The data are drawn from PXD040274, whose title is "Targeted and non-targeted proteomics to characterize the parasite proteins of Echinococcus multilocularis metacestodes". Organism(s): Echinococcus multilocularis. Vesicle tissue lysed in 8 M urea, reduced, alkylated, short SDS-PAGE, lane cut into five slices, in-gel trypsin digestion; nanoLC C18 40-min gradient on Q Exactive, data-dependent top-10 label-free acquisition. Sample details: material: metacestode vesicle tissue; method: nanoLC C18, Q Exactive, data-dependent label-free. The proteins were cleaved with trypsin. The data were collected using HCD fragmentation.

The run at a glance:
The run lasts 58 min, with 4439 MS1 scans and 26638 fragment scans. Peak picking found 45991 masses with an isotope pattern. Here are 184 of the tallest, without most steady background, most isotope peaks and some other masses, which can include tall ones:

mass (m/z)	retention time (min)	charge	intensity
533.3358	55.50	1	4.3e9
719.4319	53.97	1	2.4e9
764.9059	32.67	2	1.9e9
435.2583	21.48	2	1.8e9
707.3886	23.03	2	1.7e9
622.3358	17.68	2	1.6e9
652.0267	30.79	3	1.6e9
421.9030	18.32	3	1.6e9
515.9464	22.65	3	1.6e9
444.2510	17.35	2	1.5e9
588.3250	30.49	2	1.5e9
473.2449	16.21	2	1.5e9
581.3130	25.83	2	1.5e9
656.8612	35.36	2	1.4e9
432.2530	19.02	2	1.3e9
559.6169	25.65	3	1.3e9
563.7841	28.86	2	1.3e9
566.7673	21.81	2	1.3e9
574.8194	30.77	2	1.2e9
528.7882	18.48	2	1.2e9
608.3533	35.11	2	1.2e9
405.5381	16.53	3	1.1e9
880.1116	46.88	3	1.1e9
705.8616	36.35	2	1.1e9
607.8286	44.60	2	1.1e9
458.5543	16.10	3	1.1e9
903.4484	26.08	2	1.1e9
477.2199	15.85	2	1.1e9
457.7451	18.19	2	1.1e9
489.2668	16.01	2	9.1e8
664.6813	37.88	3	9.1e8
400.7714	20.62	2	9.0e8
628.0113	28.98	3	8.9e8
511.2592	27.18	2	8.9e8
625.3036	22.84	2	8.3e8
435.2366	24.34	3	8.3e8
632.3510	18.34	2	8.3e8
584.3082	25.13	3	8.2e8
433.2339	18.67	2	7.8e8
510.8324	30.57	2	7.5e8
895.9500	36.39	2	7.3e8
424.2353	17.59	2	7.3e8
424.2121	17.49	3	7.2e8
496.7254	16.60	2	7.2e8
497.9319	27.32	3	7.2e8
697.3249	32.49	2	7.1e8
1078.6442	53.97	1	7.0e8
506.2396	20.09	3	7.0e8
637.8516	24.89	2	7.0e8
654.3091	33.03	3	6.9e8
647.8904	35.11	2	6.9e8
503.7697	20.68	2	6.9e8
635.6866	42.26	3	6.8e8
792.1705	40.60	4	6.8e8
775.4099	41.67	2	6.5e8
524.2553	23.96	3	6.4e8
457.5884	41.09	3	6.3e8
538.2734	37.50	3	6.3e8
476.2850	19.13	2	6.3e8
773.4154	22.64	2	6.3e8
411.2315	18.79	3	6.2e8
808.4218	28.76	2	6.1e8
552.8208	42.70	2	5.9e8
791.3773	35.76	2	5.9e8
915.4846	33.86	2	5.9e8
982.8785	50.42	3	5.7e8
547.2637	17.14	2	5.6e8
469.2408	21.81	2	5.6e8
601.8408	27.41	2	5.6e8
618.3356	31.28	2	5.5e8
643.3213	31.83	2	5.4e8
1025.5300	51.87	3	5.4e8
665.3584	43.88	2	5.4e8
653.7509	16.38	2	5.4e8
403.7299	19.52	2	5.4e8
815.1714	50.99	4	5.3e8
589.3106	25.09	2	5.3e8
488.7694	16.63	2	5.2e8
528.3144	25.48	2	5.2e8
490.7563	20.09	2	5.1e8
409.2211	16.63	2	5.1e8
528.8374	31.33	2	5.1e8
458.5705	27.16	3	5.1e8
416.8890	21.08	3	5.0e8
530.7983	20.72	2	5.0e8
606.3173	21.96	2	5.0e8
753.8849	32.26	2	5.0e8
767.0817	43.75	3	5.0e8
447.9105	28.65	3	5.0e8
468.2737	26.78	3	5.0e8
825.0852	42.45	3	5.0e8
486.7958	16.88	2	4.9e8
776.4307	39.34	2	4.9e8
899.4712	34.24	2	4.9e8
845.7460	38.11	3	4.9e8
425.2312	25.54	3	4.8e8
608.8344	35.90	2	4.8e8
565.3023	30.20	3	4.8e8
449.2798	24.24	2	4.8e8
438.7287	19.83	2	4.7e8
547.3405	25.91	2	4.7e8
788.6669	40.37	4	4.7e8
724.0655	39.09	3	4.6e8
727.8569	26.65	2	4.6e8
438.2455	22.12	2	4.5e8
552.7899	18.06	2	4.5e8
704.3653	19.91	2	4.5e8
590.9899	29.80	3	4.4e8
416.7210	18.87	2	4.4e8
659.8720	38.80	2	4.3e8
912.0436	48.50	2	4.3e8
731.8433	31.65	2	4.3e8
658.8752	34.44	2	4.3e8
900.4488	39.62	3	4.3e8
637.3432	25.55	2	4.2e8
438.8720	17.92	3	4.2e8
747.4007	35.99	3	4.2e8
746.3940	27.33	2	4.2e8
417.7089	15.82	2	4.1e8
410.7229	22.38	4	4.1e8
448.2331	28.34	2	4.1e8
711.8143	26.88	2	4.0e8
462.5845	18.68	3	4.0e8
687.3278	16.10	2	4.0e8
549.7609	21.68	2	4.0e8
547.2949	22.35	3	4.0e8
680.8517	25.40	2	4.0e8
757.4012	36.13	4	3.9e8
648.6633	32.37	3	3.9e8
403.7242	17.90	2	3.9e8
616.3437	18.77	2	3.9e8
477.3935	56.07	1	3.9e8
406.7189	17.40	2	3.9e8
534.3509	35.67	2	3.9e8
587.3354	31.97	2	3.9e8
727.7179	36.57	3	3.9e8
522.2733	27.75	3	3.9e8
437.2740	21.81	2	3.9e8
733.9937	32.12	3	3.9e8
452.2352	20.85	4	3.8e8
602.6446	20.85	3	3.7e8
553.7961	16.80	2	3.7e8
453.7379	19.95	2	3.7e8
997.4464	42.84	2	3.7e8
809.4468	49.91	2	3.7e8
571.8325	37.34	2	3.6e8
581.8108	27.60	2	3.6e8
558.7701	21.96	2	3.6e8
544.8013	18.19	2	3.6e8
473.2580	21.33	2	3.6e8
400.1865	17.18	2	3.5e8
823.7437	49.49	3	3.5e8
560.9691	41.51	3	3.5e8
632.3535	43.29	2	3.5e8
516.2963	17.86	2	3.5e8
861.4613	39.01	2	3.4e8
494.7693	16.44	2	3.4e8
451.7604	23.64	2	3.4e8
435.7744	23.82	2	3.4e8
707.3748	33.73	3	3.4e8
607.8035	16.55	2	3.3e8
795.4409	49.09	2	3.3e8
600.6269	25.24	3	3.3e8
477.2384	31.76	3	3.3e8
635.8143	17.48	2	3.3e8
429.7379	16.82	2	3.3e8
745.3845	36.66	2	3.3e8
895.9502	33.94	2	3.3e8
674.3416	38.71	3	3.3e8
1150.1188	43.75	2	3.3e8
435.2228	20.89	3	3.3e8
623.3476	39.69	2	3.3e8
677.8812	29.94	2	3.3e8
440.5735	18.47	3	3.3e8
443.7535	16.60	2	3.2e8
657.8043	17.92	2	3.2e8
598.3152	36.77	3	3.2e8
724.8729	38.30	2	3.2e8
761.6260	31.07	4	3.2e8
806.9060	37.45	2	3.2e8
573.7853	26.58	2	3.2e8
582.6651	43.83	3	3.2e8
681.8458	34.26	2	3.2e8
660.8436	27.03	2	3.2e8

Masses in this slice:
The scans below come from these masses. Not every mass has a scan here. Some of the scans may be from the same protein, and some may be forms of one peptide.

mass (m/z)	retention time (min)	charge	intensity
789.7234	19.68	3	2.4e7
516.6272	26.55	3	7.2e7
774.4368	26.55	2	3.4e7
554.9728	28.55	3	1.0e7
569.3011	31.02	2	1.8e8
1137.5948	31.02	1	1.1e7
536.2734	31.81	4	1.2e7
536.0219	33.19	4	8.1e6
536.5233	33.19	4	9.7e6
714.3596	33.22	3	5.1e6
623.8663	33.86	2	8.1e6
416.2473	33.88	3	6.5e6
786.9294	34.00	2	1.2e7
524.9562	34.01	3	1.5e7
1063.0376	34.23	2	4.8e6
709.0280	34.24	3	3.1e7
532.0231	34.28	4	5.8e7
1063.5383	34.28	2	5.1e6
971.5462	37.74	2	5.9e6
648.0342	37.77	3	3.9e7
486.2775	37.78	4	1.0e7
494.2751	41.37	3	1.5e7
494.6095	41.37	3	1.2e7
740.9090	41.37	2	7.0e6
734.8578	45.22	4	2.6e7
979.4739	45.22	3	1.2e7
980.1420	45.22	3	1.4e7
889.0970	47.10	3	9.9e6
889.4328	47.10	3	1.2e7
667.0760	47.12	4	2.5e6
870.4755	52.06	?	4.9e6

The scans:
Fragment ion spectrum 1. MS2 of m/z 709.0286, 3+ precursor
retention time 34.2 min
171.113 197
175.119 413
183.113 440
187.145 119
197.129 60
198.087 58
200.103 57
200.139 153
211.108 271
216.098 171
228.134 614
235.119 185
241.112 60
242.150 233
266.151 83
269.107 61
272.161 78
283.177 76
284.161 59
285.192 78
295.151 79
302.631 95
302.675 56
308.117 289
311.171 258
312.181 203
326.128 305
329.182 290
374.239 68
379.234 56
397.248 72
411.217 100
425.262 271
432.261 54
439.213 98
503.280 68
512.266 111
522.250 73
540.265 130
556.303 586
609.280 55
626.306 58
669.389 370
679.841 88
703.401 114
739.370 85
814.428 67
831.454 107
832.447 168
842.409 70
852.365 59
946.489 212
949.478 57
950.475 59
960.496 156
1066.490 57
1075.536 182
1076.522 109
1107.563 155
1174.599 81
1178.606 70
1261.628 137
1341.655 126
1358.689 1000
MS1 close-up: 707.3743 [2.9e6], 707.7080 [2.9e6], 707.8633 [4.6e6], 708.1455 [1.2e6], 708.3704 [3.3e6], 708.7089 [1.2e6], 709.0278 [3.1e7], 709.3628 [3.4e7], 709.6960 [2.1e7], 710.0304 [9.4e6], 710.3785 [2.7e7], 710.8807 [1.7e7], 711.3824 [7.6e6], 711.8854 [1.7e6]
Candidates, best first:
- LNTIGMHPSVENYLMLHR (0.99)
From: Ndr (EmuJ_001065500, A0A068YLB9)
Fragment ions: 171.113 is IG internal | 175.119 is y1 | 198.087 is NT-H2O internal | 200.139 is a2 | 211.108 is b2-NH3 | 216.098 is NT internal | 228.134 is b2 | 235.119 is HP internal | 241.112 is MH-CO internal | 266.151 is PSV-H2O internal | 269.107 is MH internal | 272.161 is TIG internal | 284.161 is PSV internal | 295.151 is y2-NH3 | 311.171 is b3-H2O | 312.181 is y2 | 326.128 is GMH internal | 329.182 is b3 | 425.262 is y3 | 439.213 is IGMH internal | 556.303 is y4 | 669.389 is y5 | 679.841 is y11^2+ | 739.370 is y12-H2O^2+ | 832.447 is y6 | 842.409 is y14^2+ | 946.489 is y7 | 949.478 is y16^2+ | 1075.536 is y8 | 1174.599 is y9 | 1261.628 is y10 | 1341.655 is y11-NH3 | 1358.689 is y11

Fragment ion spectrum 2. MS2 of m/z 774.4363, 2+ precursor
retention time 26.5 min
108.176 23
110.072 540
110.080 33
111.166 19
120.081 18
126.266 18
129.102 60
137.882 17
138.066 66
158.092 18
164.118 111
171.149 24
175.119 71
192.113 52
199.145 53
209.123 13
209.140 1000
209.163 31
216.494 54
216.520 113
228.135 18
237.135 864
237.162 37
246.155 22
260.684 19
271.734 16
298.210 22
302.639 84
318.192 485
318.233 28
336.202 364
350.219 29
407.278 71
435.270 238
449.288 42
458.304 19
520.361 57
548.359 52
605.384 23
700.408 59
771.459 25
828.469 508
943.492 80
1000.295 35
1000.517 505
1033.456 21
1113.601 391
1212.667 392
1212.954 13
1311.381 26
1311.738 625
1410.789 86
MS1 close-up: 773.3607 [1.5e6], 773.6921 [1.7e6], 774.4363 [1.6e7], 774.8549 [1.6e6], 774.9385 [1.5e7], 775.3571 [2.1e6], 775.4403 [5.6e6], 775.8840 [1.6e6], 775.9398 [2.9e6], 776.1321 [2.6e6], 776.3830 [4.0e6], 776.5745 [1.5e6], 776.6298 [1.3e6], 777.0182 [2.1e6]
Candidates, best first:
- HVVVIGDGAGANIVAR (0.99)
From: Ndr (EmuJ_001065500, A0A068YLB9)
Fragment ions: 110.072 is immonium H | 158.092 is y1-NH3 | 171.149 is VV-CO internal | 175.119 is y1 | 199.145 is VV internal | 209.140 is a2 | 228.135 is NI internal | 237.135 is b2 | 246.155 is y2 | 298.210 is VVV internal | 318.192 is b3-H2O | 336.202 is b3 | 407.278 is a4 | 435.270 is b4 | 458.304 is y4 | 520.361 is a5 | 548.359 is b5 | 605.384 is b6 | 700.408 is y7 | 828.469 is y9 | 943.492 is y10 | 1000.517 is y11 | 1113.601 is y12 | 1212.667 is y13 | 1311.738 is y14 | 1410.789 is y15

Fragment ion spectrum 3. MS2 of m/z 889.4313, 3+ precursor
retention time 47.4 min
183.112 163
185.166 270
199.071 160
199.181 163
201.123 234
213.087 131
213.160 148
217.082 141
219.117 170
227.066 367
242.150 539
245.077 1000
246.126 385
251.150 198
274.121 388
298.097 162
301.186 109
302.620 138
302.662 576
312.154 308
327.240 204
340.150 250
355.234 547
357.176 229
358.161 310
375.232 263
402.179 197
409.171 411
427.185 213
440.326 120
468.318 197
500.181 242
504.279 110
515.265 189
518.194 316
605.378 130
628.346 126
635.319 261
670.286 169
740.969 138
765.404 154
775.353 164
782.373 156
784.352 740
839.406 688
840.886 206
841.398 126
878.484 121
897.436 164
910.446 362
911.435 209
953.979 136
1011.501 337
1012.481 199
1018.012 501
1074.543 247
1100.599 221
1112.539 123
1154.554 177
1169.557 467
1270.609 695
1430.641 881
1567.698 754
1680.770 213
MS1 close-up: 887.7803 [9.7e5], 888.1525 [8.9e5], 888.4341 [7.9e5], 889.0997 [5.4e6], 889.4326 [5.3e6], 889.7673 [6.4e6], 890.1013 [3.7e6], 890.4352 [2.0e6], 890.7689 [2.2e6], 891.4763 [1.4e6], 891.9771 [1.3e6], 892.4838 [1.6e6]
Candidates, best first:
- EDIC(cam)LGAILIHC(cam)TGTTAGFMESLR at M+1 (0.99)
From: Ndr (EmuJ_001065500, A0A068YLB9)
Fragment ions: 183.112 is SL-H2O internal | 201.123 is SL internal | 217.082 is a2 | 227.066 is b2-H2O | 242.150 is LGA internal | 245.077 is b2 | 246.126 is IC(cam)-CO internal | 251.150 is IH internal | 274.121 is IC(cam) internal | 298.097 is HC(cam) internal | 340.150 is b3-H2O | 355.234 is LGAI internal | 358.161 is b3 | 375.232 is y3 | 402.179 is C(cam)LGA internal | 500.181 is b4-H2O | 504.279 is y4 | 518.194 is b4 | 635.319 is y5 | 670.286 is b6-H2O | 775.353 is y14-H2O^2+ | 784.352 is y14^2+ | 839.406 is y7 | 840.886 is y15^2+ | 897.436 is y16^2+ | 910.446 is y8 | 953.979 is y17^2+ | 1011.501 is y9 | 1018.012 is y19^2+ | 1074.543 is y20^2+ | 1112.539 is y10 | 1154.554 is y21^2+ | 1169.557 is y11 | 1270.609 is y12 | 1430.641 is y13 | 1567.698 is y14 | 1680.770 is y15

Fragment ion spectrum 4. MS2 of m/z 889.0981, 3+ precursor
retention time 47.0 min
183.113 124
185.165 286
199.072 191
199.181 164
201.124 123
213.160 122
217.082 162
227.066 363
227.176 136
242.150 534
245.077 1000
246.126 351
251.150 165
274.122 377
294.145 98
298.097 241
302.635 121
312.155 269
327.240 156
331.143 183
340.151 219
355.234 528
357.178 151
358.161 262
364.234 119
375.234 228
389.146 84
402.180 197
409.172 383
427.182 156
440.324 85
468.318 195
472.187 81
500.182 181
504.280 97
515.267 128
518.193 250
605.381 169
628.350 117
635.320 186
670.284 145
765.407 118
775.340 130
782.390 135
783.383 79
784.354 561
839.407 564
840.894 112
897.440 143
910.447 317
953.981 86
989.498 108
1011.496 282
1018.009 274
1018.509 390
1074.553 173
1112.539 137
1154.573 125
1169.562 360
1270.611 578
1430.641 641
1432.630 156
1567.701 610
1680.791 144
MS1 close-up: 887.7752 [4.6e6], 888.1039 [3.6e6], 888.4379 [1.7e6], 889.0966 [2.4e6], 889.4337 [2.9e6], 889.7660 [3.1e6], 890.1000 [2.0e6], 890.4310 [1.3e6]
Candidates, best first:
- EDIC(cam)LGAILIHC(cam)TGTTAGFMESLR (0.99)
From: Ndr (EmuJ_001065500, A0A068YLB9)
Fragment ions: 183.113 is SL-H2O internal | 199.181 is IL-CO internal | 201.124 is SL internal | 217.082 is a2 | 227.066 is b2-H2O | 227.176 is IL internal | 242.150 is LGA internal | 245.077 is b2 | 246.126 is IC(cam)-CO internal | 251.150 is IH internal | 274.122 is IC(cam) internal | 298.097 is HC(cam) internal | 331.143 is C(cam)LG internal | 340.151 is b3-H2O | 355.234 is LGAI internal | 358.161 is b3 | 364.234 is LIH internal | 375.234 is y3 | 402.180 is C(cam)LGA internal | 500.182 is b4-H2O | 504.280 is y4 | 518.193 is b4 | 635.320 is y5 | 670.284 is b6-H2O | 782.390 is y6 | 784.354 is y14^2+ | 839.407 is y7 | 840.894 is y15^2+ | 897.440 is y16^2+ | 910.447 is y8 | 953.981 is y17^2+ | 989.498 is y18^2+ | 1011.496 is y9 | 1018.009 is y19^2+ | 1018.509 is y19^2+ M+1 | 1074.553 is y20^2+ | 1112.539 is y10 | 1154.573 is y21^2+ | 1169.562 is y11 | 1270.611 is y12 | 1430.641 is y13 | 1567.701 is y14 | 1680.791 is y15

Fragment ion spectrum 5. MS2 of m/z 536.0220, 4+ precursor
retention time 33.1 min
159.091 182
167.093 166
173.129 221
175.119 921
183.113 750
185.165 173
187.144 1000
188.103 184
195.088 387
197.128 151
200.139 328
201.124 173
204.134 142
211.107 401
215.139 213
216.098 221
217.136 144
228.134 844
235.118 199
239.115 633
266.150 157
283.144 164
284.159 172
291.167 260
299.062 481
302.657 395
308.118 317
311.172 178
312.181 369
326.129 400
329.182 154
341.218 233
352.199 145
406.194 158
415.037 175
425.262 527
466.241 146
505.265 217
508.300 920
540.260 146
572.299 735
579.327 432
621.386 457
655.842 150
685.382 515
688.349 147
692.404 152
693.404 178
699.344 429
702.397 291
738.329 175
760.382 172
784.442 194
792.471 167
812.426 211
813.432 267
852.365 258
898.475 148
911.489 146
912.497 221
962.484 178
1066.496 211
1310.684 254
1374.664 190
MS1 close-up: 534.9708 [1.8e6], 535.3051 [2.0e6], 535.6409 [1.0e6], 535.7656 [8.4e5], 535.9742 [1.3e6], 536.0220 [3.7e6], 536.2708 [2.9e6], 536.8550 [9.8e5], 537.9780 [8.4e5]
Relative to scan 1, the neutral mass is about 15.99 Da heavier. The peaks in common include scan 1's b2, b3, y1, y2 and y3. Shifted by that mass: that scan's y4 to 572.299, y5 to 685.382, y7 to 962.484.
Candidates, best first:
- LNTIGMHPSVENYLM(ox)LHR (0.99)
From: Ndr (EmuJ_001065500, A0A068YLB9)
Fragment ions: 175.119 is y1 | 200.139 is a2 | 211.107 is b2-NH3 | 228.134 is b2 | 266.150 is PSV-H2O internal | 284.159 is PSV internal | 311.172 is b3-H2O | 312.181 is y2 | 326.129 is GMH internal | 329.182 is b3 | 425.262 is y3 | 508.300 is y4-CH4SO | 572.299 is y4 | 621.386 is y5-CH4SO | 685.382 is y5 | 784.442 is y6-CH4SO | 962.484 is y7 | 1310.684 is y11-CH4SO
Probable second peptide in the scan: THINLIVIGHVDSGK [z=3] - 204.134 is y2 | 239.115 is b2 | 291.167 is y3 | 352.199 is b3 | 406.194 is y4 | 466.241 is b4 | 505.265 is y5 | 579.327 is b5 | 699.344 is y7 | 812.426 is y8 | 911.489 is y9

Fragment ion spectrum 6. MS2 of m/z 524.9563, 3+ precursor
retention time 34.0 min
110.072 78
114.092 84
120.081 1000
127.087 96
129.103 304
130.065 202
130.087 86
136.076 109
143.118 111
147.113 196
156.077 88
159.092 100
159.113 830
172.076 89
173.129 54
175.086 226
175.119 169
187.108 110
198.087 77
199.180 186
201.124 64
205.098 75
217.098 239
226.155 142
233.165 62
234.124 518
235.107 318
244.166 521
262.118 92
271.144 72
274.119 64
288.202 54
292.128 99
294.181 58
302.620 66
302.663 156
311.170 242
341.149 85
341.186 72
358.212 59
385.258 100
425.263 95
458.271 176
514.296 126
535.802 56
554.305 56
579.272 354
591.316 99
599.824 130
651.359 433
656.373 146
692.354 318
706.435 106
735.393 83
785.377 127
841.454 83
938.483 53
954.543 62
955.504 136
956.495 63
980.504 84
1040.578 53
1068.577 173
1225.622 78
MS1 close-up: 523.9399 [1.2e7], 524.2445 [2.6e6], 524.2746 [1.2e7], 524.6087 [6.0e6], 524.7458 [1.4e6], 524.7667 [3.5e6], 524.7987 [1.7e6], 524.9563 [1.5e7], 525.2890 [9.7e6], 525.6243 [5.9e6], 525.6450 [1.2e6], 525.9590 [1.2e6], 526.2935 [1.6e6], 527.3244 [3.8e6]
Candidates, best first:
- NFLQSLRENINPK (0.95)
From: Ndr (EmuJ_001065500, A0A068YLB9)
Fragment ions: 120.081 is immonium F | 129.103 is y1-H2O | 130.087 is y1-NH3 | 147.113 is y1 | 226.155 is y2-H2O | 234.124 is a2 | 244.166 is y2 | 262.118 is b2 | 341.186 is y3-NH3 | 358.212 is y3 | 535.802 is y9^2+ | 591.316 is y10-NH3^2+ | 656.373 is y11^2+

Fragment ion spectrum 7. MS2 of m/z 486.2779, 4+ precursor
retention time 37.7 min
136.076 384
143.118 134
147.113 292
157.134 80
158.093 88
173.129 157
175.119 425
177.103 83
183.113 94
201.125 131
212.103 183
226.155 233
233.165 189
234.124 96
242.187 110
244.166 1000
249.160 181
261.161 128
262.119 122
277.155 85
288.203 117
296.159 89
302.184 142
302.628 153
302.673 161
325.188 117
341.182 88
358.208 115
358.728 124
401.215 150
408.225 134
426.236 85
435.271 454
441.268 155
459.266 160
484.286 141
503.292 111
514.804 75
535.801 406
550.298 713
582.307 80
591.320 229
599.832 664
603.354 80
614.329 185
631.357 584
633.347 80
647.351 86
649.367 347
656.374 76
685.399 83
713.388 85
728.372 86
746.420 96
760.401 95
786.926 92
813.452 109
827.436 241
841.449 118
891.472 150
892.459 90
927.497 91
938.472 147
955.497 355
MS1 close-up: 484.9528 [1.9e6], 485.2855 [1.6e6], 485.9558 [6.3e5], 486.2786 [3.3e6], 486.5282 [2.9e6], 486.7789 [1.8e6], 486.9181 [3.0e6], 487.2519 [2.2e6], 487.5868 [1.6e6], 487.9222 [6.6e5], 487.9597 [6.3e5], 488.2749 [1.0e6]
Against scan 6, the neutral mass is about 369.24 Da heavier. Recurring here: that scan's y1, y2, y3, y9^2+ and y11^2+. Shifted by that mass: scan 6's b2 to 631.357 (b6 here).
Candidates, best first:
- GAIKNFLQSLRENINPK (0.99)
From: Ndr (EmuJ_001065500, A0A068YLB9)
Fragment ions: 147.113 is y1 | 226.155 is y2-H2O | 244.166 is y2 | 325.188 is INP internal | 341.182 is y3-NH3 | 358.208 is y3 | 484.286 is b5 | 535.801 is y9^2+ | 591.320 is y10-NH3^2+ | 599.832 is y10^2+ | 614.329 is b6-NH3 | 631.357 is b6 | 656.374 is y11^2+ | 786.926 is y13^2+ | 841.449 is b15-NH3^2+

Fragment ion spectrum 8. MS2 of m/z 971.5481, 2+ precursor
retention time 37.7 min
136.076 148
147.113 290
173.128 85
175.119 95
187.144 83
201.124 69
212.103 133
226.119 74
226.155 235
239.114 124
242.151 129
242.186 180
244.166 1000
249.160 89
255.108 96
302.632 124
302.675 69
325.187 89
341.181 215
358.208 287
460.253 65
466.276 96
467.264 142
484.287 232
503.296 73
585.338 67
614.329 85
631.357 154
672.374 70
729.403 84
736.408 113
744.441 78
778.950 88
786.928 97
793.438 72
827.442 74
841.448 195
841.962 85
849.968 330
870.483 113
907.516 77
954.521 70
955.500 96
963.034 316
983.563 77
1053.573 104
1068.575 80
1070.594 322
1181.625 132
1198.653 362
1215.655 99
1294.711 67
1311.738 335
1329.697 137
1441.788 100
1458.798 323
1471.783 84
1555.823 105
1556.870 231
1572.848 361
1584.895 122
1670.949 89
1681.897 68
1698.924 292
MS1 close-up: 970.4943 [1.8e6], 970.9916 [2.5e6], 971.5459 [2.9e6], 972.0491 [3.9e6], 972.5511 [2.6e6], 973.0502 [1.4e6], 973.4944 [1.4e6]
The same neutral mass as scan 7, at another charge and at about the same time. The peaks in common include that scan's b5, b6, y1, y2, y3 and y13^2+.
Candidates, best first:
- GAIKNFLQSLRENINPK (0.99)
From: Ndr (EmuJ_001065500, A0A068YLB9)
Fragment ions: 147.113 is y1 | 173.128 is SL-CO internal | 201.124 is SL internal | 212.103 is NP internal | 226.155 is y2-H2O | 242.151 is b3 | 242.186 is IK internal | 244.166 is y2 | 325.187 is INP internal | 341.181 is y3-NH3 | 358.208 is y3 | 466.276 is b5-H2O | 467.264 is b5-NH3 | 484.287 is b5 | 503.296 is IKNF internal | 585.338 is y5 | 614.329 is b6-NH3 | 631.357 is b6 | 736.408 is b13^2+ | 744.441 is b7 | 786.928 is y13^2+ | 841.448 is b15-NH3^2+ | 849.968 is b15^2+ | 870.483 is y7 | 907.516 is y15^2+ | 963.034 is precursor-NH3^2+ | 983.563 is y8 | 1053.573 is y9-NH3 | 1070.594 is y9 | 1181.625 is y10-NH3 | 1198.653 is y10 | 1294.711 is y11-NH3 | 1311.738 is y11 | 1441.788 is y12-NH3 | 1458.798 is y12 | 1555.823 is y13-NH3 | 1572.848 is y13 | 1584.895 is b14 | 1681.897 is b15-NH3 | 1698.924 is b15

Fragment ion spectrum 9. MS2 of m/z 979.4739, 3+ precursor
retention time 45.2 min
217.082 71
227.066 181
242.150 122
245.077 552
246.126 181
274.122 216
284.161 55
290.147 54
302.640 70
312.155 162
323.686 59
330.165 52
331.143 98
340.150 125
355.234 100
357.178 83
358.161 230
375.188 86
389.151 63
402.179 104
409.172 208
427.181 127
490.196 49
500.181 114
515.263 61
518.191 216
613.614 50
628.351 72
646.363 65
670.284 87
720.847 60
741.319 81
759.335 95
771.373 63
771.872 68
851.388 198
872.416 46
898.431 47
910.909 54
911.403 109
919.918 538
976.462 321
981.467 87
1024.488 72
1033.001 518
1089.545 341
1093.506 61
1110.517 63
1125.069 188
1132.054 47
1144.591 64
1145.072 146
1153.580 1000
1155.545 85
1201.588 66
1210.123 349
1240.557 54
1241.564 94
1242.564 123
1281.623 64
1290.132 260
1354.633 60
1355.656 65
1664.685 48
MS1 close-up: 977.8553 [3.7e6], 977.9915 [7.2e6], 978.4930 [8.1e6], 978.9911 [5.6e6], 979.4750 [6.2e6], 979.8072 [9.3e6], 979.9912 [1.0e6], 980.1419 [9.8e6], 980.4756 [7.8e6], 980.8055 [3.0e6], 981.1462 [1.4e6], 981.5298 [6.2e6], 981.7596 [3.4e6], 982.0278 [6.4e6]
Relative to scan 4, the neutral mass is about 271.13 Da heavier. The peaks in common include that scan's b2, b3 and b4. Moved by the same mass, divided by the ion's charge: scan 4's y3 to 646.363 (y5 here), y14^2+ to 919.918 (y16^2+ here), y15^2+ to 976.462 (y17^2+ here), y16^2+ to 1033.001 (y18^2+ here), y17^2+ to 1089.545 (y19^2+ here).
Candidates, best first:
- EDIC(cam)LGAILIHC(cam)TGTTAGFMESLRDR (0.99)
From: Ndr (EmuJ_001065500, A0A068YLB9)
Fragment ions: 217.082 is a2 | 227.066 is b2-H2O | 242.150 is LGA internal | 245.077 is b2 | 246.126 is IC(cam)-CO internal | 274.122 is IC(cam) internal | 290.147 is y2 | 323.686 is y5^2+ | 330.165 is a3 | 331.143 is C(cam)LG internal | 340.150 is b3-H2O | 355.234 is LGAI internal | 358.161 is b3 | 389.151 is DIC(cam) internal | 402.179 is C(cam)LGA internal | 490.196 is a4 | 500.181 is b4-H2O | 518.191 is b4 | 628.351 is y5-H2O | 646.363 is y5 | 670.284 is b6-H2O | 720.847 is y13^2+ | 741.319 is b7-H2O | 759.335 is b7 | 771.373 is y14^2+ | 771.872 is y14^2+ M+1 | 851.388 is y15^2+ | 872.416 is b8 | 910.909 is y16-H2O^2+ | 911.403 is y16-NH3^2+ | 919.918 is y16^2+ | 976.462 is y17^2+ | 1024.488 is y18-NH3^2+ | 1033.001 is y18^2+ | 1089.545 is y19^2+ | 1093.506 is y9-NH3 | 1125.069 is y20^2+ | 1153.580 is y21^2+ | 1210.123 is y22^2+ | 1281.623 is y23-NH3^2+ | 1290.132 is y23^2+

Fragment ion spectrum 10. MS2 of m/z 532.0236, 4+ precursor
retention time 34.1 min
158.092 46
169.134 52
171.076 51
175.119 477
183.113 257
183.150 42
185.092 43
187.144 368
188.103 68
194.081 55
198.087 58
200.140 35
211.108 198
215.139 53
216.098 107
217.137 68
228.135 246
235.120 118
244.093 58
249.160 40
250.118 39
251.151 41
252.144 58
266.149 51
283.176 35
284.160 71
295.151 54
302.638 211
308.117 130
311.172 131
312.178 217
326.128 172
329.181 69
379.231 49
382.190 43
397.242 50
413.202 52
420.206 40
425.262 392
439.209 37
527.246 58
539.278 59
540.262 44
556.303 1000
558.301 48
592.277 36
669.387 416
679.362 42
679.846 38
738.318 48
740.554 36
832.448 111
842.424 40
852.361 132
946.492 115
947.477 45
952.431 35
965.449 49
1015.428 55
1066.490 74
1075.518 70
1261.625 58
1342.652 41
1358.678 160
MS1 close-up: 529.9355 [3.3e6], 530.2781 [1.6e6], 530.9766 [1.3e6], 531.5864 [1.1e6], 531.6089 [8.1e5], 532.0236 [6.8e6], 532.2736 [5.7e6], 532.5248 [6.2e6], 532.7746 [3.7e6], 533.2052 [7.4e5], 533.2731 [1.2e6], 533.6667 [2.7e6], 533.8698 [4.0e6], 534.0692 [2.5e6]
Same neutral mass as scan 1, in a different charge state and at about the same time. Recurring here: that scan's y3, y4, y5, y6, y7, y10, y11 and y11^2+.
Candidates, best first:
- LNTIGMHPSVENYLMLHR (0.99)
From: Ndr (EmuJ_001065500, A0A068YLB9)
Fragment ions: 158.092 is y1-NH3 | 175.119 is y1 | 185.092 is PS internal | 187.144 is TI-CO internal | 188.103 is NT-CO internal | 198.087 is NT-H2O internal | 200.140 is a2 | 211.108 is b2-NH3 | 215.139 is TI internal | 216.098 is NT internal | 228.135 is b2 | 235.120 is HP internal | 244.093 is EN internal | 251.151 is LH internal | 266.149 is PSV-H2O internal | 284.160 is PSV internal | 295.151 is y2-NH3 | 311.172 is b3-H2O | 312.178 is y2 | 326.128 is GMH internal | 329.181 is b3 | 382.190 is MLH internal | 413.202 is PSVE internal | 425.262 is y3 | 439.209 is IGMH internal | 527.246 is PSVEN internal | 539.278 is y4-NH3 | 556.303 is y4 | 669.387 is y5 | 679.846 is y11^2+ | 832.448 is y6 | 946.492 is y7 | 1261.625 is y10 | 1358.678 is y11

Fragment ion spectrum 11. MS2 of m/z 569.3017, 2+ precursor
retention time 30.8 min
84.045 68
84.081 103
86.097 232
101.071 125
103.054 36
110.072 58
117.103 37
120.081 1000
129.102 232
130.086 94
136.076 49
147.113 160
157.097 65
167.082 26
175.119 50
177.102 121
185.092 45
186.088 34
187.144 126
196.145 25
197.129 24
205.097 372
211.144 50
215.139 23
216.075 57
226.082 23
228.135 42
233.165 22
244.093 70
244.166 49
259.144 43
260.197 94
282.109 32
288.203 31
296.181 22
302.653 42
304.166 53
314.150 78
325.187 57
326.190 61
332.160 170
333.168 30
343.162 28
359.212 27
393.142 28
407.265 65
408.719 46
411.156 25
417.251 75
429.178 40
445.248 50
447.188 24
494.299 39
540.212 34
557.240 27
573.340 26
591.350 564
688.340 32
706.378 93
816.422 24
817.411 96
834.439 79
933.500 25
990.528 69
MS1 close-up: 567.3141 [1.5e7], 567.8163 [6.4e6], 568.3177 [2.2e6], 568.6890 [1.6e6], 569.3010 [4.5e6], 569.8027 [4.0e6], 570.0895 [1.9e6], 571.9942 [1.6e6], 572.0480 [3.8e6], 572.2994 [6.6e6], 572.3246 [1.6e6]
Candidates, best first:
- FGVQDPSFIK (0.99)
From: Ndr (EmuJ_001065500, A0A068YLB9)
Fragment ions: 84.045 is immonium Q-NH3 | 84.081 is immonium K-NH3 | 86.097 is immonium L/I | 101.071 is immonium Q | 120.081 is immonium F | 129.102 is y1-H2O | 130.086 is y1-NH3 | 147.113 is y1 | 157.097 is GV internal | 167.082 is PS-H2O internal | 177.102 is a2 | 185.092 is PS internal | 205.097 is b2 | 228.135 is VQ internal | 244.093 is QD internal | 260.197 is y2 | 296.181 is y5^2+ | 304.166 is b3 | 314.150 is PSF-H2O internal | 332.160 is PSF internal | 343.162 is VQD internal | 407.265 is y3 | 408.719 is y7-H2O^2+ | 445.248 is PSFI internal | 447.188 is DPSF internal | 494.299 is y4 | 573.340 is y5-H2O | 591.350 is y5 | 706.378 is y6 | 816.422 is y7-H2O | 817.411 is y7-NH3 | 834.439 is y7 | 933.500 is y8 | 990.528 is y9

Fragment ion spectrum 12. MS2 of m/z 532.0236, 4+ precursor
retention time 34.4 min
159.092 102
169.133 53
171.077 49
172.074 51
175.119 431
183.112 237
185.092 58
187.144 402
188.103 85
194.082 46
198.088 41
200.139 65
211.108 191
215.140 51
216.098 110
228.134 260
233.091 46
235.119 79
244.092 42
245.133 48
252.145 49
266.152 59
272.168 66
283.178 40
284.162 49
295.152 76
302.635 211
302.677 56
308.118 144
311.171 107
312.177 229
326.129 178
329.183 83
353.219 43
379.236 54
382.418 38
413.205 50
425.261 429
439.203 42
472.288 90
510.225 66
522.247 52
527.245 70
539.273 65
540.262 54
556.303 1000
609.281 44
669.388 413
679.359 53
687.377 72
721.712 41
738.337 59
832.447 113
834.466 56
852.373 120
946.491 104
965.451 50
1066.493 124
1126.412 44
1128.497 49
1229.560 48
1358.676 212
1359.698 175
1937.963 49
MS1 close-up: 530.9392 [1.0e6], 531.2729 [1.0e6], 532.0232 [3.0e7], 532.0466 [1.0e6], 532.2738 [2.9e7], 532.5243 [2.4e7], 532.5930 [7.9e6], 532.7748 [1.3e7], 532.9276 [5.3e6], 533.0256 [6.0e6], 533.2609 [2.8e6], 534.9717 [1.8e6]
Same precursor as scan 10 and at about the same time. The peaks in common include scan 10's y1, y2, y3, y4, y5, y6, y7 and y11.
Candidates, best first:
- LNTIGMHPSVENYLMLHR (0.99)
From: Ndr (EmuJ_001065500, A0A068YLB9)
Fragment ions: 175.119 is y1 | 185.092 is PS internal | 187.144 is TI-CO internal | 188.103 is NT-CO internal | 198.088 is NT-H2O internal | 200.139 is a2 | 211.108 is b2-NH3 | 215.140 is TI internal | 216.098 is NT internal | 228.134 is b2 | 235.119 is HP internal | 244.092 is EN internal | 245.133 is LM internal | 266.152 is PSV-H2O internal | 284.162 is PSV internal | 295.152 is y2-NH3 | 311.171 is b3-H2O | 312.177 is y2 | 326.129 is GMH internal | 329.183 is b3 | 413.205 is PSVE internal | 425.261 is y3 | 527.245 is PSVEN internal | 539.273 is y4-NH3 | 556.303 is y4 | 669.388 is y5 | 832.447 is y6 | 946.491 is y7 | 1358.676 is y11

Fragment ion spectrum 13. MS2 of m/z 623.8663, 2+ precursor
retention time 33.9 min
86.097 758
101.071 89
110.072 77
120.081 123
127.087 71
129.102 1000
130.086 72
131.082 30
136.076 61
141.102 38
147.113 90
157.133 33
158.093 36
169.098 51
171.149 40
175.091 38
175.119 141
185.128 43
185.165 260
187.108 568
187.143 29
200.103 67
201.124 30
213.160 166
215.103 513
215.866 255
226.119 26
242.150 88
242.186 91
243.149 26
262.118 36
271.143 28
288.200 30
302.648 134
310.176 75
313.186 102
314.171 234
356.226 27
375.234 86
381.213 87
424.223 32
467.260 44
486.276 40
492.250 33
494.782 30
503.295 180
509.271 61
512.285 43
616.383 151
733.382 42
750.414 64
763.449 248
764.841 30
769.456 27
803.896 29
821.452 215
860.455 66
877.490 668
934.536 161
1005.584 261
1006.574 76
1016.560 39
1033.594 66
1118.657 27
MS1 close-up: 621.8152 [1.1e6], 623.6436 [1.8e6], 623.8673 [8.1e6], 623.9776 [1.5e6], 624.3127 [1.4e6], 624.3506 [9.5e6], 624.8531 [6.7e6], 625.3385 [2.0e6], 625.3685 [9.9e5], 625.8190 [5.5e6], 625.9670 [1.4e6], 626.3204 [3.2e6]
Compared with scan 8, this peptide measures about 695.36 Da lighter. Recurring here: scan 8's b3. Moved by the same mass: scan 8's y7 to 175.119 (y1 here), y8 to 288.200 (y2 here), y9 to 375.234 (y3 here), y10 to 503.295 (y4 here), y11 to 616.383 (y5 here).
Candidates, best first:
- GAIKNFLQSLR (0.99)
From: Ndr (EmuJ_001065500, A0A068YLB9)
Fragment ions: 86.097 is immonium L/I | 101.071 is a2 | 120.081 is immonium F | 158.093 is y1-NH3 | 175.119 is y1 | 242.150 is b3 | 288.200 is y2 | 375.234 is y3 | 467.260 is b5-NH3 | 486.276 is y4-NH3 | 494.782 is y8-NH3^2+ | 503.295 is y4 | 616.383 is y5 | 763.449 is y6 | 860.455 is y7-NH3 | 877.490 is y7 | 1005.584 is y8 | 1118.657 is y9

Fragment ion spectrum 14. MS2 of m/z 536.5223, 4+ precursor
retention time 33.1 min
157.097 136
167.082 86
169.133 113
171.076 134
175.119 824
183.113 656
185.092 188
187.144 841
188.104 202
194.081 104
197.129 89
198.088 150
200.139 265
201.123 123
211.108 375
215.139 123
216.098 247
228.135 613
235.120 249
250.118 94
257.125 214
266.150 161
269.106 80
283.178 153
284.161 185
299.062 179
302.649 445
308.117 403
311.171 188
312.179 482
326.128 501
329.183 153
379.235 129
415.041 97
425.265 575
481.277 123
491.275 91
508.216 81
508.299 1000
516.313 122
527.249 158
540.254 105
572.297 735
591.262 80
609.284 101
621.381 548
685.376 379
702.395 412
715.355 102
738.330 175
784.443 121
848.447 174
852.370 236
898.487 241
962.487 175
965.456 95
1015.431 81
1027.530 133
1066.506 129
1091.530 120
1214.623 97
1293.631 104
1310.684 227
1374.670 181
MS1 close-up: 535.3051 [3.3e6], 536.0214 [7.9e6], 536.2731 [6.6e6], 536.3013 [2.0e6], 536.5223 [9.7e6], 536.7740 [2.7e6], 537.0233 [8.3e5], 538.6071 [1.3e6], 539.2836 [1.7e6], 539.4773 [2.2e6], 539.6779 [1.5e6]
Candidates, best first:
- LNTIGMHPSVENYLM(ox)LHR at M+2 (0.99)
From: Ndr (EmuJ_001065500, A0A068YLB9)
Fragment ions: 175.119 is y1 | 200.139 is a2 | 211.108 is b2-NH3 | 228.135 is b2 | 266.150 is PSV-H2O internal | 284.161 is PSV internal | 311.171 is b3-H2O | 312.179 is y2 | 326.128 is GMH internal | 329.183 is b3 | 425.265 is y3 | 481.277 is b5-H2O | 508.299 is y4-CH4SO | 527.249 is PSVEN internal | 572.297 is y4 | 621.381 is y5-CH4SO | 685.376 is y5 | 784.443 is y6-CH4SO | 848.447 is y6 | 898.487 is y7-CH4SO | 962.487 is y7 | 1027.530 is y8-CH4SO | 1091.530 is y8 | 1293.631 is b12 | 1310.684 is y11-CH4SO | 1374.670 is y11

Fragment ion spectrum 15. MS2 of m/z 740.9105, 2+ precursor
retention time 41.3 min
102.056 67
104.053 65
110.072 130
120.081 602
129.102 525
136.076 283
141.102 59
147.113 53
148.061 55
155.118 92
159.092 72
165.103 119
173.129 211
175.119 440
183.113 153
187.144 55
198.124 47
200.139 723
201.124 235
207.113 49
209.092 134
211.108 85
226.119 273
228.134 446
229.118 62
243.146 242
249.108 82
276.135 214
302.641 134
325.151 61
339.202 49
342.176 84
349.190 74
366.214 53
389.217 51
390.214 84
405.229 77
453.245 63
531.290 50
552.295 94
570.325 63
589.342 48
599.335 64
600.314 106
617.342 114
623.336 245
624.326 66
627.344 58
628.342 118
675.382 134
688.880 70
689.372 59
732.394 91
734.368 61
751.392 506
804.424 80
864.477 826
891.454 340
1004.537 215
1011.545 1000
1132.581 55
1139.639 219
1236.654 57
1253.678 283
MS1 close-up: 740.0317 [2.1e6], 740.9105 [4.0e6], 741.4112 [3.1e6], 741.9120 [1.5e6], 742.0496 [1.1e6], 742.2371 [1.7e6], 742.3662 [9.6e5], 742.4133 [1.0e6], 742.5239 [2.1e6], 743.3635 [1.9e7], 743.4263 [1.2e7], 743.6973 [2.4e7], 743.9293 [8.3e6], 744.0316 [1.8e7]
Candidates, best first:
- NLNKFIQAFMVR (0.99)
From: Ndr (EmuJ_001065500, A0A068YLB9)
Fragment ions: 104.053 is immonium M | 120.081 is immonium F | 175.119 is y1 | 200.139 is a2 | 211.108 is b2-NH3 | 228.134 is b2 | 243.146 is NK internal | 325.151 is b3-NH3 | 342.176 is b3 | 389.217 is FIQ internal | 390.214 is NKF internal | 405.229 is y3 | 453.245 is b4-NH3 | 552.295 is y4 | 570.325 is y9^2+ | 589.342 is a5 | 599.335 is b5-H2O | 600.314 is b5-NH3 | 617.342 is b5 | 623.336 is y5 | 627.344 is y10^2+ | 675.382 is y11-NH3^2+ | 732.394 is precursor-NH3^2+ | 734.368 is y6-NH3 | 751.392 is y6 | 864.477 is y7 | 1011.545 is y8 | 1139.639 is y9 | 1236.654 is y10-NH3 | 1253.678 is y10

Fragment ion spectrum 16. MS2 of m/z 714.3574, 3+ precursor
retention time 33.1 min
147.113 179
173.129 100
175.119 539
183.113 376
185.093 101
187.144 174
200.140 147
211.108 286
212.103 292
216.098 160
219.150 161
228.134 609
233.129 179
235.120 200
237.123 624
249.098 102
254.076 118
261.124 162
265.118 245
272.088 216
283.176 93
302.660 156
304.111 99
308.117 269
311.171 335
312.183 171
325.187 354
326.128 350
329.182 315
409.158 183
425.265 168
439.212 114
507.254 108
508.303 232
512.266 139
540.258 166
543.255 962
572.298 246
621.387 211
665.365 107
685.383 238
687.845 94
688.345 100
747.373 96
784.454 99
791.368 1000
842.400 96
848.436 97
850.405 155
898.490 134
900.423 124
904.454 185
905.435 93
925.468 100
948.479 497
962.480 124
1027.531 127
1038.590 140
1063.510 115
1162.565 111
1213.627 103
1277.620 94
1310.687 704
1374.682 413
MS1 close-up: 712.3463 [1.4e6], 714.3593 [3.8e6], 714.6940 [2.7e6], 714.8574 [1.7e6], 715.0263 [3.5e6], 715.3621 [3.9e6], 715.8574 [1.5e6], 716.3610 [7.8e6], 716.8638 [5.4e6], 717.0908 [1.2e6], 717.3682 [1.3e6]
Same neutral mass as scan 5, in a different charge state and at about the same time. The peaks in common include that scan's b2, b3, y1, y2, y3, y4, y5 and y7.
Candidates, best first:
- LNTIGMHPSVENYLM(ox)LHR (0.99)
From: Ndr (EmuJ_001065500, A0A068YLB9)
Fragment ions: 175.119 is y1 | 200.140 is a2 | 211.108 is b2-NH3 | 228.134 is b2 | 311.171 is b3-H2O | 312.183 is y2 | 326.128 is GMH internal | 329.182 is b3 | 425.265 is y3 | 439.212 is IGMH internal | 572.298 is y4 | 621.387 is y5-CH4SO | 685.383 is y5 | 687.845 is y11^2+ | 688.345 is y11^2+ M+1 | 747.373 is y12-H2O^2+ | 848.436 is y6 | 850.405 is y14^2+ | 898.490 is y7-CH4SO | 948.479 is y16-H2O^2+ | 962.480 is y7 | 1027.531 is y8-CH4SO | 1162.565 is b11-NH3 | 1213.627 is y10-CH4SO | 1277.620 is y10 | 1310.687 is y11-CH4SO | 1374.682 is y11

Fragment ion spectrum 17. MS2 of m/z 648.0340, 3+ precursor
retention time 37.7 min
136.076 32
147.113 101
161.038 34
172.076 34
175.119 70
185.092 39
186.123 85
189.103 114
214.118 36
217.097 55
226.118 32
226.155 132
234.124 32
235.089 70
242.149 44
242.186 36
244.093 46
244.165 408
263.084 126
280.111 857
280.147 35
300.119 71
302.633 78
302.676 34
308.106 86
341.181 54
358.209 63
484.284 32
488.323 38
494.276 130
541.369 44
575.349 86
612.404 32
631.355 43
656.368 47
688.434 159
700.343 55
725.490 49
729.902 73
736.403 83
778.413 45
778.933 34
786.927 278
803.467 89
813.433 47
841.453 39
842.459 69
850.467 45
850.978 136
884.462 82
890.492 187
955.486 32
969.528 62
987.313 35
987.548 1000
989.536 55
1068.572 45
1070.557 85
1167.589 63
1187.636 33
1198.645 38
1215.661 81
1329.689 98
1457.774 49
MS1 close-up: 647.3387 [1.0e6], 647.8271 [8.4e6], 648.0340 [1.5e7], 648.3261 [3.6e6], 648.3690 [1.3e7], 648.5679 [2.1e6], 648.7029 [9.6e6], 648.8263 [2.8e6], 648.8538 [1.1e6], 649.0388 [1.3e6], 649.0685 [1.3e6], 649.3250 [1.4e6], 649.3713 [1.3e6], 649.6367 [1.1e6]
Same neutral mass as scan 8, in a different charge state and at about the same time. Shared peaks include that scan's b5, b6, b13^2+, y1, y2, y3, y10 and y13^2+.
Candidates, best first:
- GAIKNFLQSLRENINPK (0.99)
From: Ndr (EmuJ_001065500, A0A068YLB9)
Fragment ions: 147.113 is y1 | 226.155 is y2-H2O | 242.149 is b3 | 244.165 is y2 | 341.181 is y3-NH3 | 358.209 is y3 | 484.284 is b5 | 631.355 is b6 | 656.368 is y11^2+ | 729.902 is y12^2+ | 736.403 is b13^2+ | 778.413 is y13-NH3^2+ | 786.927 is y13^2+ | 841.453 is b15-NH3^2+ | 842.459 is y14-NH3^2+ | 850.978 is y14^2+ | 1198.645 is y10
Probable second peptide in the scan: C(cam)FPSDLSLLSR [z=2] - 175.119 is y1 | 308.106 is b2 | 575.349 is y5 | 688.434 is y6 | 890.492 is y8 | 987.548 is y9

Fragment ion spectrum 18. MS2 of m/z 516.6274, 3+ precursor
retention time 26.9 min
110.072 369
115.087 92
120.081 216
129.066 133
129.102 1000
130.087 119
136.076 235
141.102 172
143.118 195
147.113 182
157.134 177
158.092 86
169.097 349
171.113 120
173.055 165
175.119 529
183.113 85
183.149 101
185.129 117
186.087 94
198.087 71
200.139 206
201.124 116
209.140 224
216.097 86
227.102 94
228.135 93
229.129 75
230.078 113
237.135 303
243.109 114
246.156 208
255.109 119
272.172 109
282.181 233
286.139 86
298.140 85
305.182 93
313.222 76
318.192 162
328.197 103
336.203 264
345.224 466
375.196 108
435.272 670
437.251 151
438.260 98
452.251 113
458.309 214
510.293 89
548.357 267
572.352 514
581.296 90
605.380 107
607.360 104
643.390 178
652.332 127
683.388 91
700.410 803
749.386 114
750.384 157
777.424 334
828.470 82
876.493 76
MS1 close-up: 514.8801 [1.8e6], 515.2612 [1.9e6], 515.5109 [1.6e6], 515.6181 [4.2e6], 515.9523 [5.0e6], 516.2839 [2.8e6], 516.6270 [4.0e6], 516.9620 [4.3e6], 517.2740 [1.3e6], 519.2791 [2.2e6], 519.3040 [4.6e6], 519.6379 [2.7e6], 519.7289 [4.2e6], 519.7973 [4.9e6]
The same neutral mass as scan 2, at another charge and at about the same time. Shared peaks include scan 2's b4, b5, b6, y1, y2, y4, y7 and y9.
Candidates, best first:
- HVVVIGDGAGANIVAR (0.99)
From: Ndr (EmuJ_001065500, A0A068YLB9)
Fragment ions: 110.072 is immonium H | 129.066 is GA internal | 143.118 is IG-CO internal | 158.092 is y1-NH3 | 171.113 is IG internal | 173.055 is GD internal | 175.119 is y1 | 186.087 is AN internal | 200.139 is NI-CO internal | 209.140 is a2 | 228.135 is NI internal | 229.129 is y2-NH3 | 230.078 is GDG internal | 237.135 is b2 | 243.109 is GAN internal | 246.156 is y2 | 286.139 is IGD internal | 318.192 is b3-H2O | 328.197 is y3-NH3 | 336.203 is b3 | 345.224 is y3 | 435.272 is b4 | 458.309 is y4 | 548.357 is b5 | 572.352 is y5 | 605.380 is b6 | 643.390 is y6 | 683.388 is y7-NH3 | 700.410 is y7 | 777.424 is b8 | 828.470 is y9

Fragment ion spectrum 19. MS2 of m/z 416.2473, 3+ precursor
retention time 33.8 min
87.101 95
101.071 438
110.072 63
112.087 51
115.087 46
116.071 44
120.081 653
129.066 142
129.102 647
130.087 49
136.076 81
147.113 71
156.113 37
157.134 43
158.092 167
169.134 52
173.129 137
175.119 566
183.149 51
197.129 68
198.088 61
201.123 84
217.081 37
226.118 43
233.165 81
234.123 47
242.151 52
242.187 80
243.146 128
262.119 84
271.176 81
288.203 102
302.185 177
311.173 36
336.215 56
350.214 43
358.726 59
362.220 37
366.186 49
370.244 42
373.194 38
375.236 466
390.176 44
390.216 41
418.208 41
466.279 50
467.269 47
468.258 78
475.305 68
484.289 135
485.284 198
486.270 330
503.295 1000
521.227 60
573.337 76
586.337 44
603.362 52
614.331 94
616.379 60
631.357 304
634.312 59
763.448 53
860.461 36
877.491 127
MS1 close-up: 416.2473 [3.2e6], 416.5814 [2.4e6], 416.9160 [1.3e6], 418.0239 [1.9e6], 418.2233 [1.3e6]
Same neutral mass as scan 13, in a different charge state and at about the same time. Recurring here: scan 13's b3, y1, y2, y3, y4, y5, y6 and y7.
Candidates, best first:
- GAIKNFLQSLR (0.99)
From: Ndr (EmuJ_001065500, A0A068YLB9)
Fragment ions: 101.071 is a2 | 112.087 is immonium R-NH3 | 120.081 is immonium F | 129.066 is b2 | 158.092 is y1-NH3 | 173.129 is SL-CO internal | 175.119 is y1 | 201.123 is SL internal | 234.123 is NF-CO internal | 242.151 is b3 | 242.187 is IK internal | 243.146 is y4-H2O^2+ | 262.119 is NF internal | 271.176 is y2-NH3 | 288.203 is y2 | 370.244 is b4 | 375.236 is y3 | 390.216 is KNF internal | 466.279 is b5-H2O | 484.289 is b5 | 485.284 is y4-H2O | 486.270 is y4-NH3 | 503.295 is y4 | 603.362 is a6 | 614.331 is b6-NH3 | 616.379 is y5 | 631.357 is b6 | 763.448 is y6 | 860.461 is y7-NH3 | 877.491 is y7

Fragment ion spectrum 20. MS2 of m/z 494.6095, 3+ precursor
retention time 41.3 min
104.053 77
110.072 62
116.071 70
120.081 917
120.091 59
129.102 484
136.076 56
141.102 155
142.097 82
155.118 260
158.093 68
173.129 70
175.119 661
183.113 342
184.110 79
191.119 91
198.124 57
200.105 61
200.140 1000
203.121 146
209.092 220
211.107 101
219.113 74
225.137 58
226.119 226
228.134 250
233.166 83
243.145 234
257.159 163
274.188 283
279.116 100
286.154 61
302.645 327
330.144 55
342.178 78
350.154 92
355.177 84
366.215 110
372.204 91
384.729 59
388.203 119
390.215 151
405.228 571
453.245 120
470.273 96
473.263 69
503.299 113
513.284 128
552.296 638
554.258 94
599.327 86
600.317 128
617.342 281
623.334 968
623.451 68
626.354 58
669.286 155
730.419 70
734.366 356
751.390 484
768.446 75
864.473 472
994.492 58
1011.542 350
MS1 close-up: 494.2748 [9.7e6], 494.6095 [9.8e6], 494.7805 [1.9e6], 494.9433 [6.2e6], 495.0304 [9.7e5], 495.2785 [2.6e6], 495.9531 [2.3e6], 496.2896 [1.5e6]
Candidates, best first:
- NLNKFIQAFMVR at M+1 (0.99)
From: Ndr (EmuJ_001065500, A0A068YLB9)
Fragment ions: 104.053 is immonium M | 120.081 is immonium F | 158.093 is y1-NH3 | 175.119 is y1 | 191.119 is AF-CO internal | 200.105 is QA internal | 200.140 is a2 | 203.121 is y3^2+ | 211.107 is b2-NH3 | 219.113 is AF internal | 228.134 is b2 | 243.145 is NK internal | 257.159 is y2-NH3 | 274.188 is y2 | 279.116 is FM internal | 342.178 is b3 | 350.154 is AFM internal | 388.203 is y3-NH3 | 390.215 is NKF internal | 405.228 is y3 | 453.245 is b4-NH3 | 470.273 is b4 | 503.299 is LNKF internal | 552.296 is y4 | 599.327 is b5-H2O | 600.317 is b5-NH3 | 617.342 is b5 | 623.334 is y5 | 730.419 is b6 | 734.366 is y6-NH3 | 751.390 is y6 | 864.473 is y7 | 1011.542 is y8

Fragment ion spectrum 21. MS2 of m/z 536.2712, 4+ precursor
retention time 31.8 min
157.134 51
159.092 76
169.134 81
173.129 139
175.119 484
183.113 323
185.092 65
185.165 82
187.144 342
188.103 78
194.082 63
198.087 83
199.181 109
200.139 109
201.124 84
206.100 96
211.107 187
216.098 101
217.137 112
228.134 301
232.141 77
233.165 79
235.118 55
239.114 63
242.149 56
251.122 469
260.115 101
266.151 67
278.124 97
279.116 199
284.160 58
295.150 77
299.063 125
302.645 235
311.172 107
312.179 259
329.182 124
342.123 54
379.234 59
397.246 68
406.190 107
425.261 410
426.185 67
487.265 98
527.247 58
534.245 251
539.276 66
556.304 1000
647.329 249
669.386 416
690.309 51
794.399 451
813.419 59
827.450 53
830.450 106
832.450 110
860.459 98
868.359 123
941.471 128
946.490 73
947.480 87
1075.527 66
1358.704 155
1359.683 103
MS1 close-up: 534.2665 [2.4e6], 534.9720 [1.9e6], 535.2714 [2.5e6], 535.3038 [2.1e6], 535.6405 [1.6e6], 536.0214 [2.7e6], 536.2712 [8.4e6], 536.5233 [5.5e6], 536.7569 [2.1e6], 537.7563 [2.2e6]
Candidates, best first:
- LNTIGM(ox)HPSVENYLMLHR at M+1 (0.99)
From: Ndr (EmuJ_001065500, A0A068YLB9)
Fragment ions: 175.119 is y1 | 185.092 is PS internal | 188.103 is NT-CO internal | 198.087 is NT-H2O internal | 200.139 is a2 | 211.107 is b2-NH3 | 216.098 is NT internal | 228.134 is b2 | 235.118 is HP internal | 266.151 is PSV-H2O internal | 284.160 is PSV internal | 295.150 is y2-NH3 | 311.172 is b3-H2O | 312.179 is y2 | 329.182 is b3 | 342.123 is GM(ox)H internal | 425.261 is y3 | 527.247 is PSVEN internal | 539.276 is y4-NH3 | 556.304 is y4 | 669.386 is y5 | 690.309 is PSVENY internal | 832.450 is y6 | 946.490 is y7 | 1075.527 is y8

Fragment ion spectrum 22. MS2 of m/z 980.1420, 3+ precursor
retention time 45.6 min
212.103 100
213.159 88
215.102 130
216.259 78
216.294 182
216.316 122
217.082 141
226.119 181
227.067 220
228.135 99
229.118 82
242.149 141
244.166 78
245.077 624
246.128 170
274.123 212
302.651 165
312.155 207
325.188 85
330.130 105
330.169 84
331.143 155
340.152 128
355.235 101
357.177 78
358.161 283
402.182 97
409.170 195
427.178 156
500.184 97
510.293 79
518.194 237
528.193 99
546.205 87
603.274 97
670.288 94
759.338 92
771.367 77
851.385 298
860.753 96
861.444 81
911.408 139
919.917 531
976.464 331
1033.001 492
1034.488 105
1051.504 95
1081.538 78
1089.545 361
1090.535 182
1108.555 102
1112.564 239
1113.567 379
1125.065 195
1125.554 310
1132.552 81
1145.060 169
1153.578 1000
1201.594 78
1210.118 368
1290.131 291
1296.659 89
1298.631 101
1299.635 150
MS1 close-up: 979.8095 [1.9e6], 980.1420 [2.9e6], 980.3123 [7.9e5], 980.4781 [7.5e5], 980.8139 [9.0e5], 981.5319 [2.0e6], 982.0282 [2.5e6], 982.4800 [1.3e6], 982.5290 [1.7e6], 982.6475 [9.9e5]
Candidates, best first:
- EDIC(cam)LGAILIHC(cam)TGTTAGFMESLRDR at M+2 (0.90)
From: Ndr (EmuJ_001065500, A0A068YLB9)
Fragment ions: 217.082 is a2 | 227.067 is b2-H2O | 229.118 is DI internal | 242.149 is LGA internal | 245.077 is b2 | 246.128 is IC(cam)-CO internal | 274.123 is IC(cam) internal | 330.169 is a3 | 331.143 is C(cam)LG internal | 340.152 is b3-H2O | 355.235 is LGAI internal | 358.161 is b3 | 402.182 is C(cam)LGA internal | 500.184 is b4-H2O | 518.194 is b4 | 670.288 is b6-H2O | 759.338 is b7 | 771.367 is y14^2+ | 851.385 is y15^2+ | 911.408 is y16-NH3^2+ | 919.917 is y16^2+ | 976.464 is y17^2+ | 1033.001 is y18^2+ | 1089.545 is y19^2+ | 1125.065 is y20^2+ | 1145.060 is y21-NH3^2+ | 1153.578 is y21^2+ | 1201.594 is y22-NH3^2+ | 1210.118 is y22^2+ | 1290.131 is y23^2+

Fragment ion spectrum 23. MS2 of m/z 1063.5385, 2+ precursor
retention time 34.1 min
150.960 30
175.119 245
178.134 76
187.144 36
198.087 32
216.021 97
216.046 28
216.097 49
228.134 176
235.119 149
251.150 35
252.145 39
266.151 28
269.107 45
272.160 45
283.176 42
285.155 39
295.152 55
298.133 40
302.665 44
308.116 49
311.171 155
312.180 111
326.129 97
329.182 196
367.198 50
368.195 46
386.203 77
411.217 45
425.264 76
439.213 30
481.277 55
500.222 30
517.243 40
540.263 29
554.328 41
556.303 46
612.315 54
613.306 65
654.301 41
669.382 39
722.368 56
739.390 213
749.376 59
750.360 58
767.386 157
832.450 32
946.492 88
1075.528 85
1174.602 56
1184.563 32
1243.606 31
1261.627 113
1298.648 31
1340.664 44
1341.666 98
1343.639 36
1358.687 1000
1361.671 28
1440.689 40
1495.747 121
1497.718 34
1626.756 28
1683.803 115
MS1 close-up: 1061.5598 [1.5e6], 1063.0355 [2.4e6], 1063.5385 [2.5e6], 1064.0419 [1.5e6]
Candidates, best first:
- LNTIGMHPSVENYLMLHR at M+1 (0.99)
From: Ndr (EmuJ_001065500, A0A068YLB9)
Fragment ions: 175.119 is y1 | 198.087 is NT-H2O internal | 216.097 is NT internal | 228.134 is b2 | 235.119 is HP internal | 251.150 is LH internal | 269.107 is MH internal | 272.160 is TIG internal | 295.152 is y2-NH3 | 311.171 is b3-H2O | 312.180 is y2 | 326.129 is GMH internal | 329.182 is b3 | 386.203 is NTIG internal | 425.264 is y3 | 439.213 is IGMH internal | 481.277 is b5-H2O | 556.303 is y4 | 612.315 is b6-H2O | 613.306 is b6-NH3 | 669.382 is y5 | 739.390 is a7 | 749.376 is b7-H2O | 750.360 is b7-NH3 | 767.386 is b7 | 832.450 is y6 | 946.492 is y7 | 1075.528 is y8 | 1174.602 is y9 | 1261.627 is y10 | 1341.666 is y11-NH3 | 1358.687 is y11 | 1495.747 is y12 | 1683.803 is y14

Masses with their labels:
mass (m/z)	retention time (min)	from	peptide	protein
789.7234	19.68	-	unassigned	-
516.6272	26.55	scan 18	HVVVIGDGAGANIVAR	Ndr (A0A068YLB9)
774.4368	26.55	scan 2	HVVVIGDGAGANIVAR	Ndr (A0A068YLB9)
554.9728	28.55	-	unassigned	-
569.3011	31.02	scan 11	FGVQDPSFIK	Ndr (A0A068YLB9)
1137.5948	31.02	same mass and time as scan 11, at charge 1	FGVQDPSFIK	Ndr (A0A068YLB9)
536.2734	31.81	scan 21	LNTIGM(ox)HPSVENYLMLHR at M+1	Ndr (A0A068YLB9)
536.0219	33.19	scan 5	LNTIGMHPSVENYLM(ox)LHR	Ndr (A0A068YLB9)
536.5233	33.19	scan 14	LNTIGMHPSVENYLM(ox)LHR at M+2	Ndr (A0A068YLB9)
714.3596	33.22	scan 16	LNTIGMHPSVENYLM(ox)LHR	Ndr (A0A068YLB9)
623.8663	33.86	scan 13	GAIKNFLQSLR	Ndr (A0A068YLB9)
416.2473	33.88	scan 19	GAIKNFLQSLR	Ndr (A0A068YLB9)
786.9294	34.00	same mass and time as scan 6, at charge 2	NFLQSLRENINPK	Ndr (A0A068YLB9)
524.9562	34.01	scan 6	NFLQSLRENINPK	Ndr (A0A068YLB9)
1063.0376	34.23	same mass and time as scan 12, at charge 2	LNTIGMHPSVENYLMLHR	Ndr (A0A068YLB9)
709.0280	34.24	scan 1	LNTIGMHPSVENYLMLHR	Ndr (A0A068YLB9)
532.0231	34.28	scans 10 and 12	LNTIGMHPSVENYLMLHR	Ndr (A0A068YLB9)
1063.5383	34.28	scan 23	LNTIGMHPSVENYLMLHR at M+1	Ndr (A0A068YLB9)
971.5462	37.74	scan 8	GAIKNFLQSLRENINPK	Ndr (A0A068YLB9)
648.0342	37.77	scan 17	GAIKNFLQSLRENINPK	Ndr (A0A068YLB9)
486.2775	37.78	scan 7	GAIKNFLQSLRENINPK	Ndr (A0A068YLB9)
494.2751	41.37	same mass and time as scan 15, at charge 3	NLNKFIQAFMVR	Ndr (A0A068YLB9)
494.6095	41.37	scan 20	NLNKFIQAFMVR at M+1	Ndr (A0A068YLB9)
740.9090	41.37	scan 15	NLNKFIQAFMVR	Ndr (A0A068YLB9)
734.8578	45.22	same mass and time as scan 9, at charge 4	EDIC(cam)LGAILIHC(cam)TGTTAGFMESLRDR	Ndr (A0A068YLB9)
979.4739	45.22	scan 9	EDIC(cam)LGAILIHC(cam)TGTTAGFMESLRDR	Ndr (A0A068YLB9)
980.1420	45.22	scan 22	EDIC(cam)LGAILIHC(cam)TGTTAGFMESLRDR at M+2	Ndr (A0A068YLB9)
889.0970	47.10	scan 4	EDIC(cam)LGAILIHC(cam)TGTTAGFMESLR	Ndr (A0A068YLB9)
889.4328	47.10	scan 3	EDIC(cam)LGAILIHC(cam)TGTTAGFMESLR at M+1	Ndr (A0A068YLB9)
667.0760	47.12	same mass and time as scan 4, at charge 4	EDIC(cam)LGAILIHC(cam)TGTTAGFMESLR	Ndr (A0A068YLB9)
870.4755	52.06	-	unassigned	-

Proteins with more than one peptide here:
- Scans 1, 2, 3, 4, 5, 6, 7, 8, 9, 10, 11, 12, 13, 14, 15, 16, 17, 18, 19, 20, 21, 22 and 23: 9 peptides of Ndr (EmuJ_001065500, A0A068YLB9). These scans cover residues 108-123, 129-154, 160-187 and 196-224 of its 365 residues.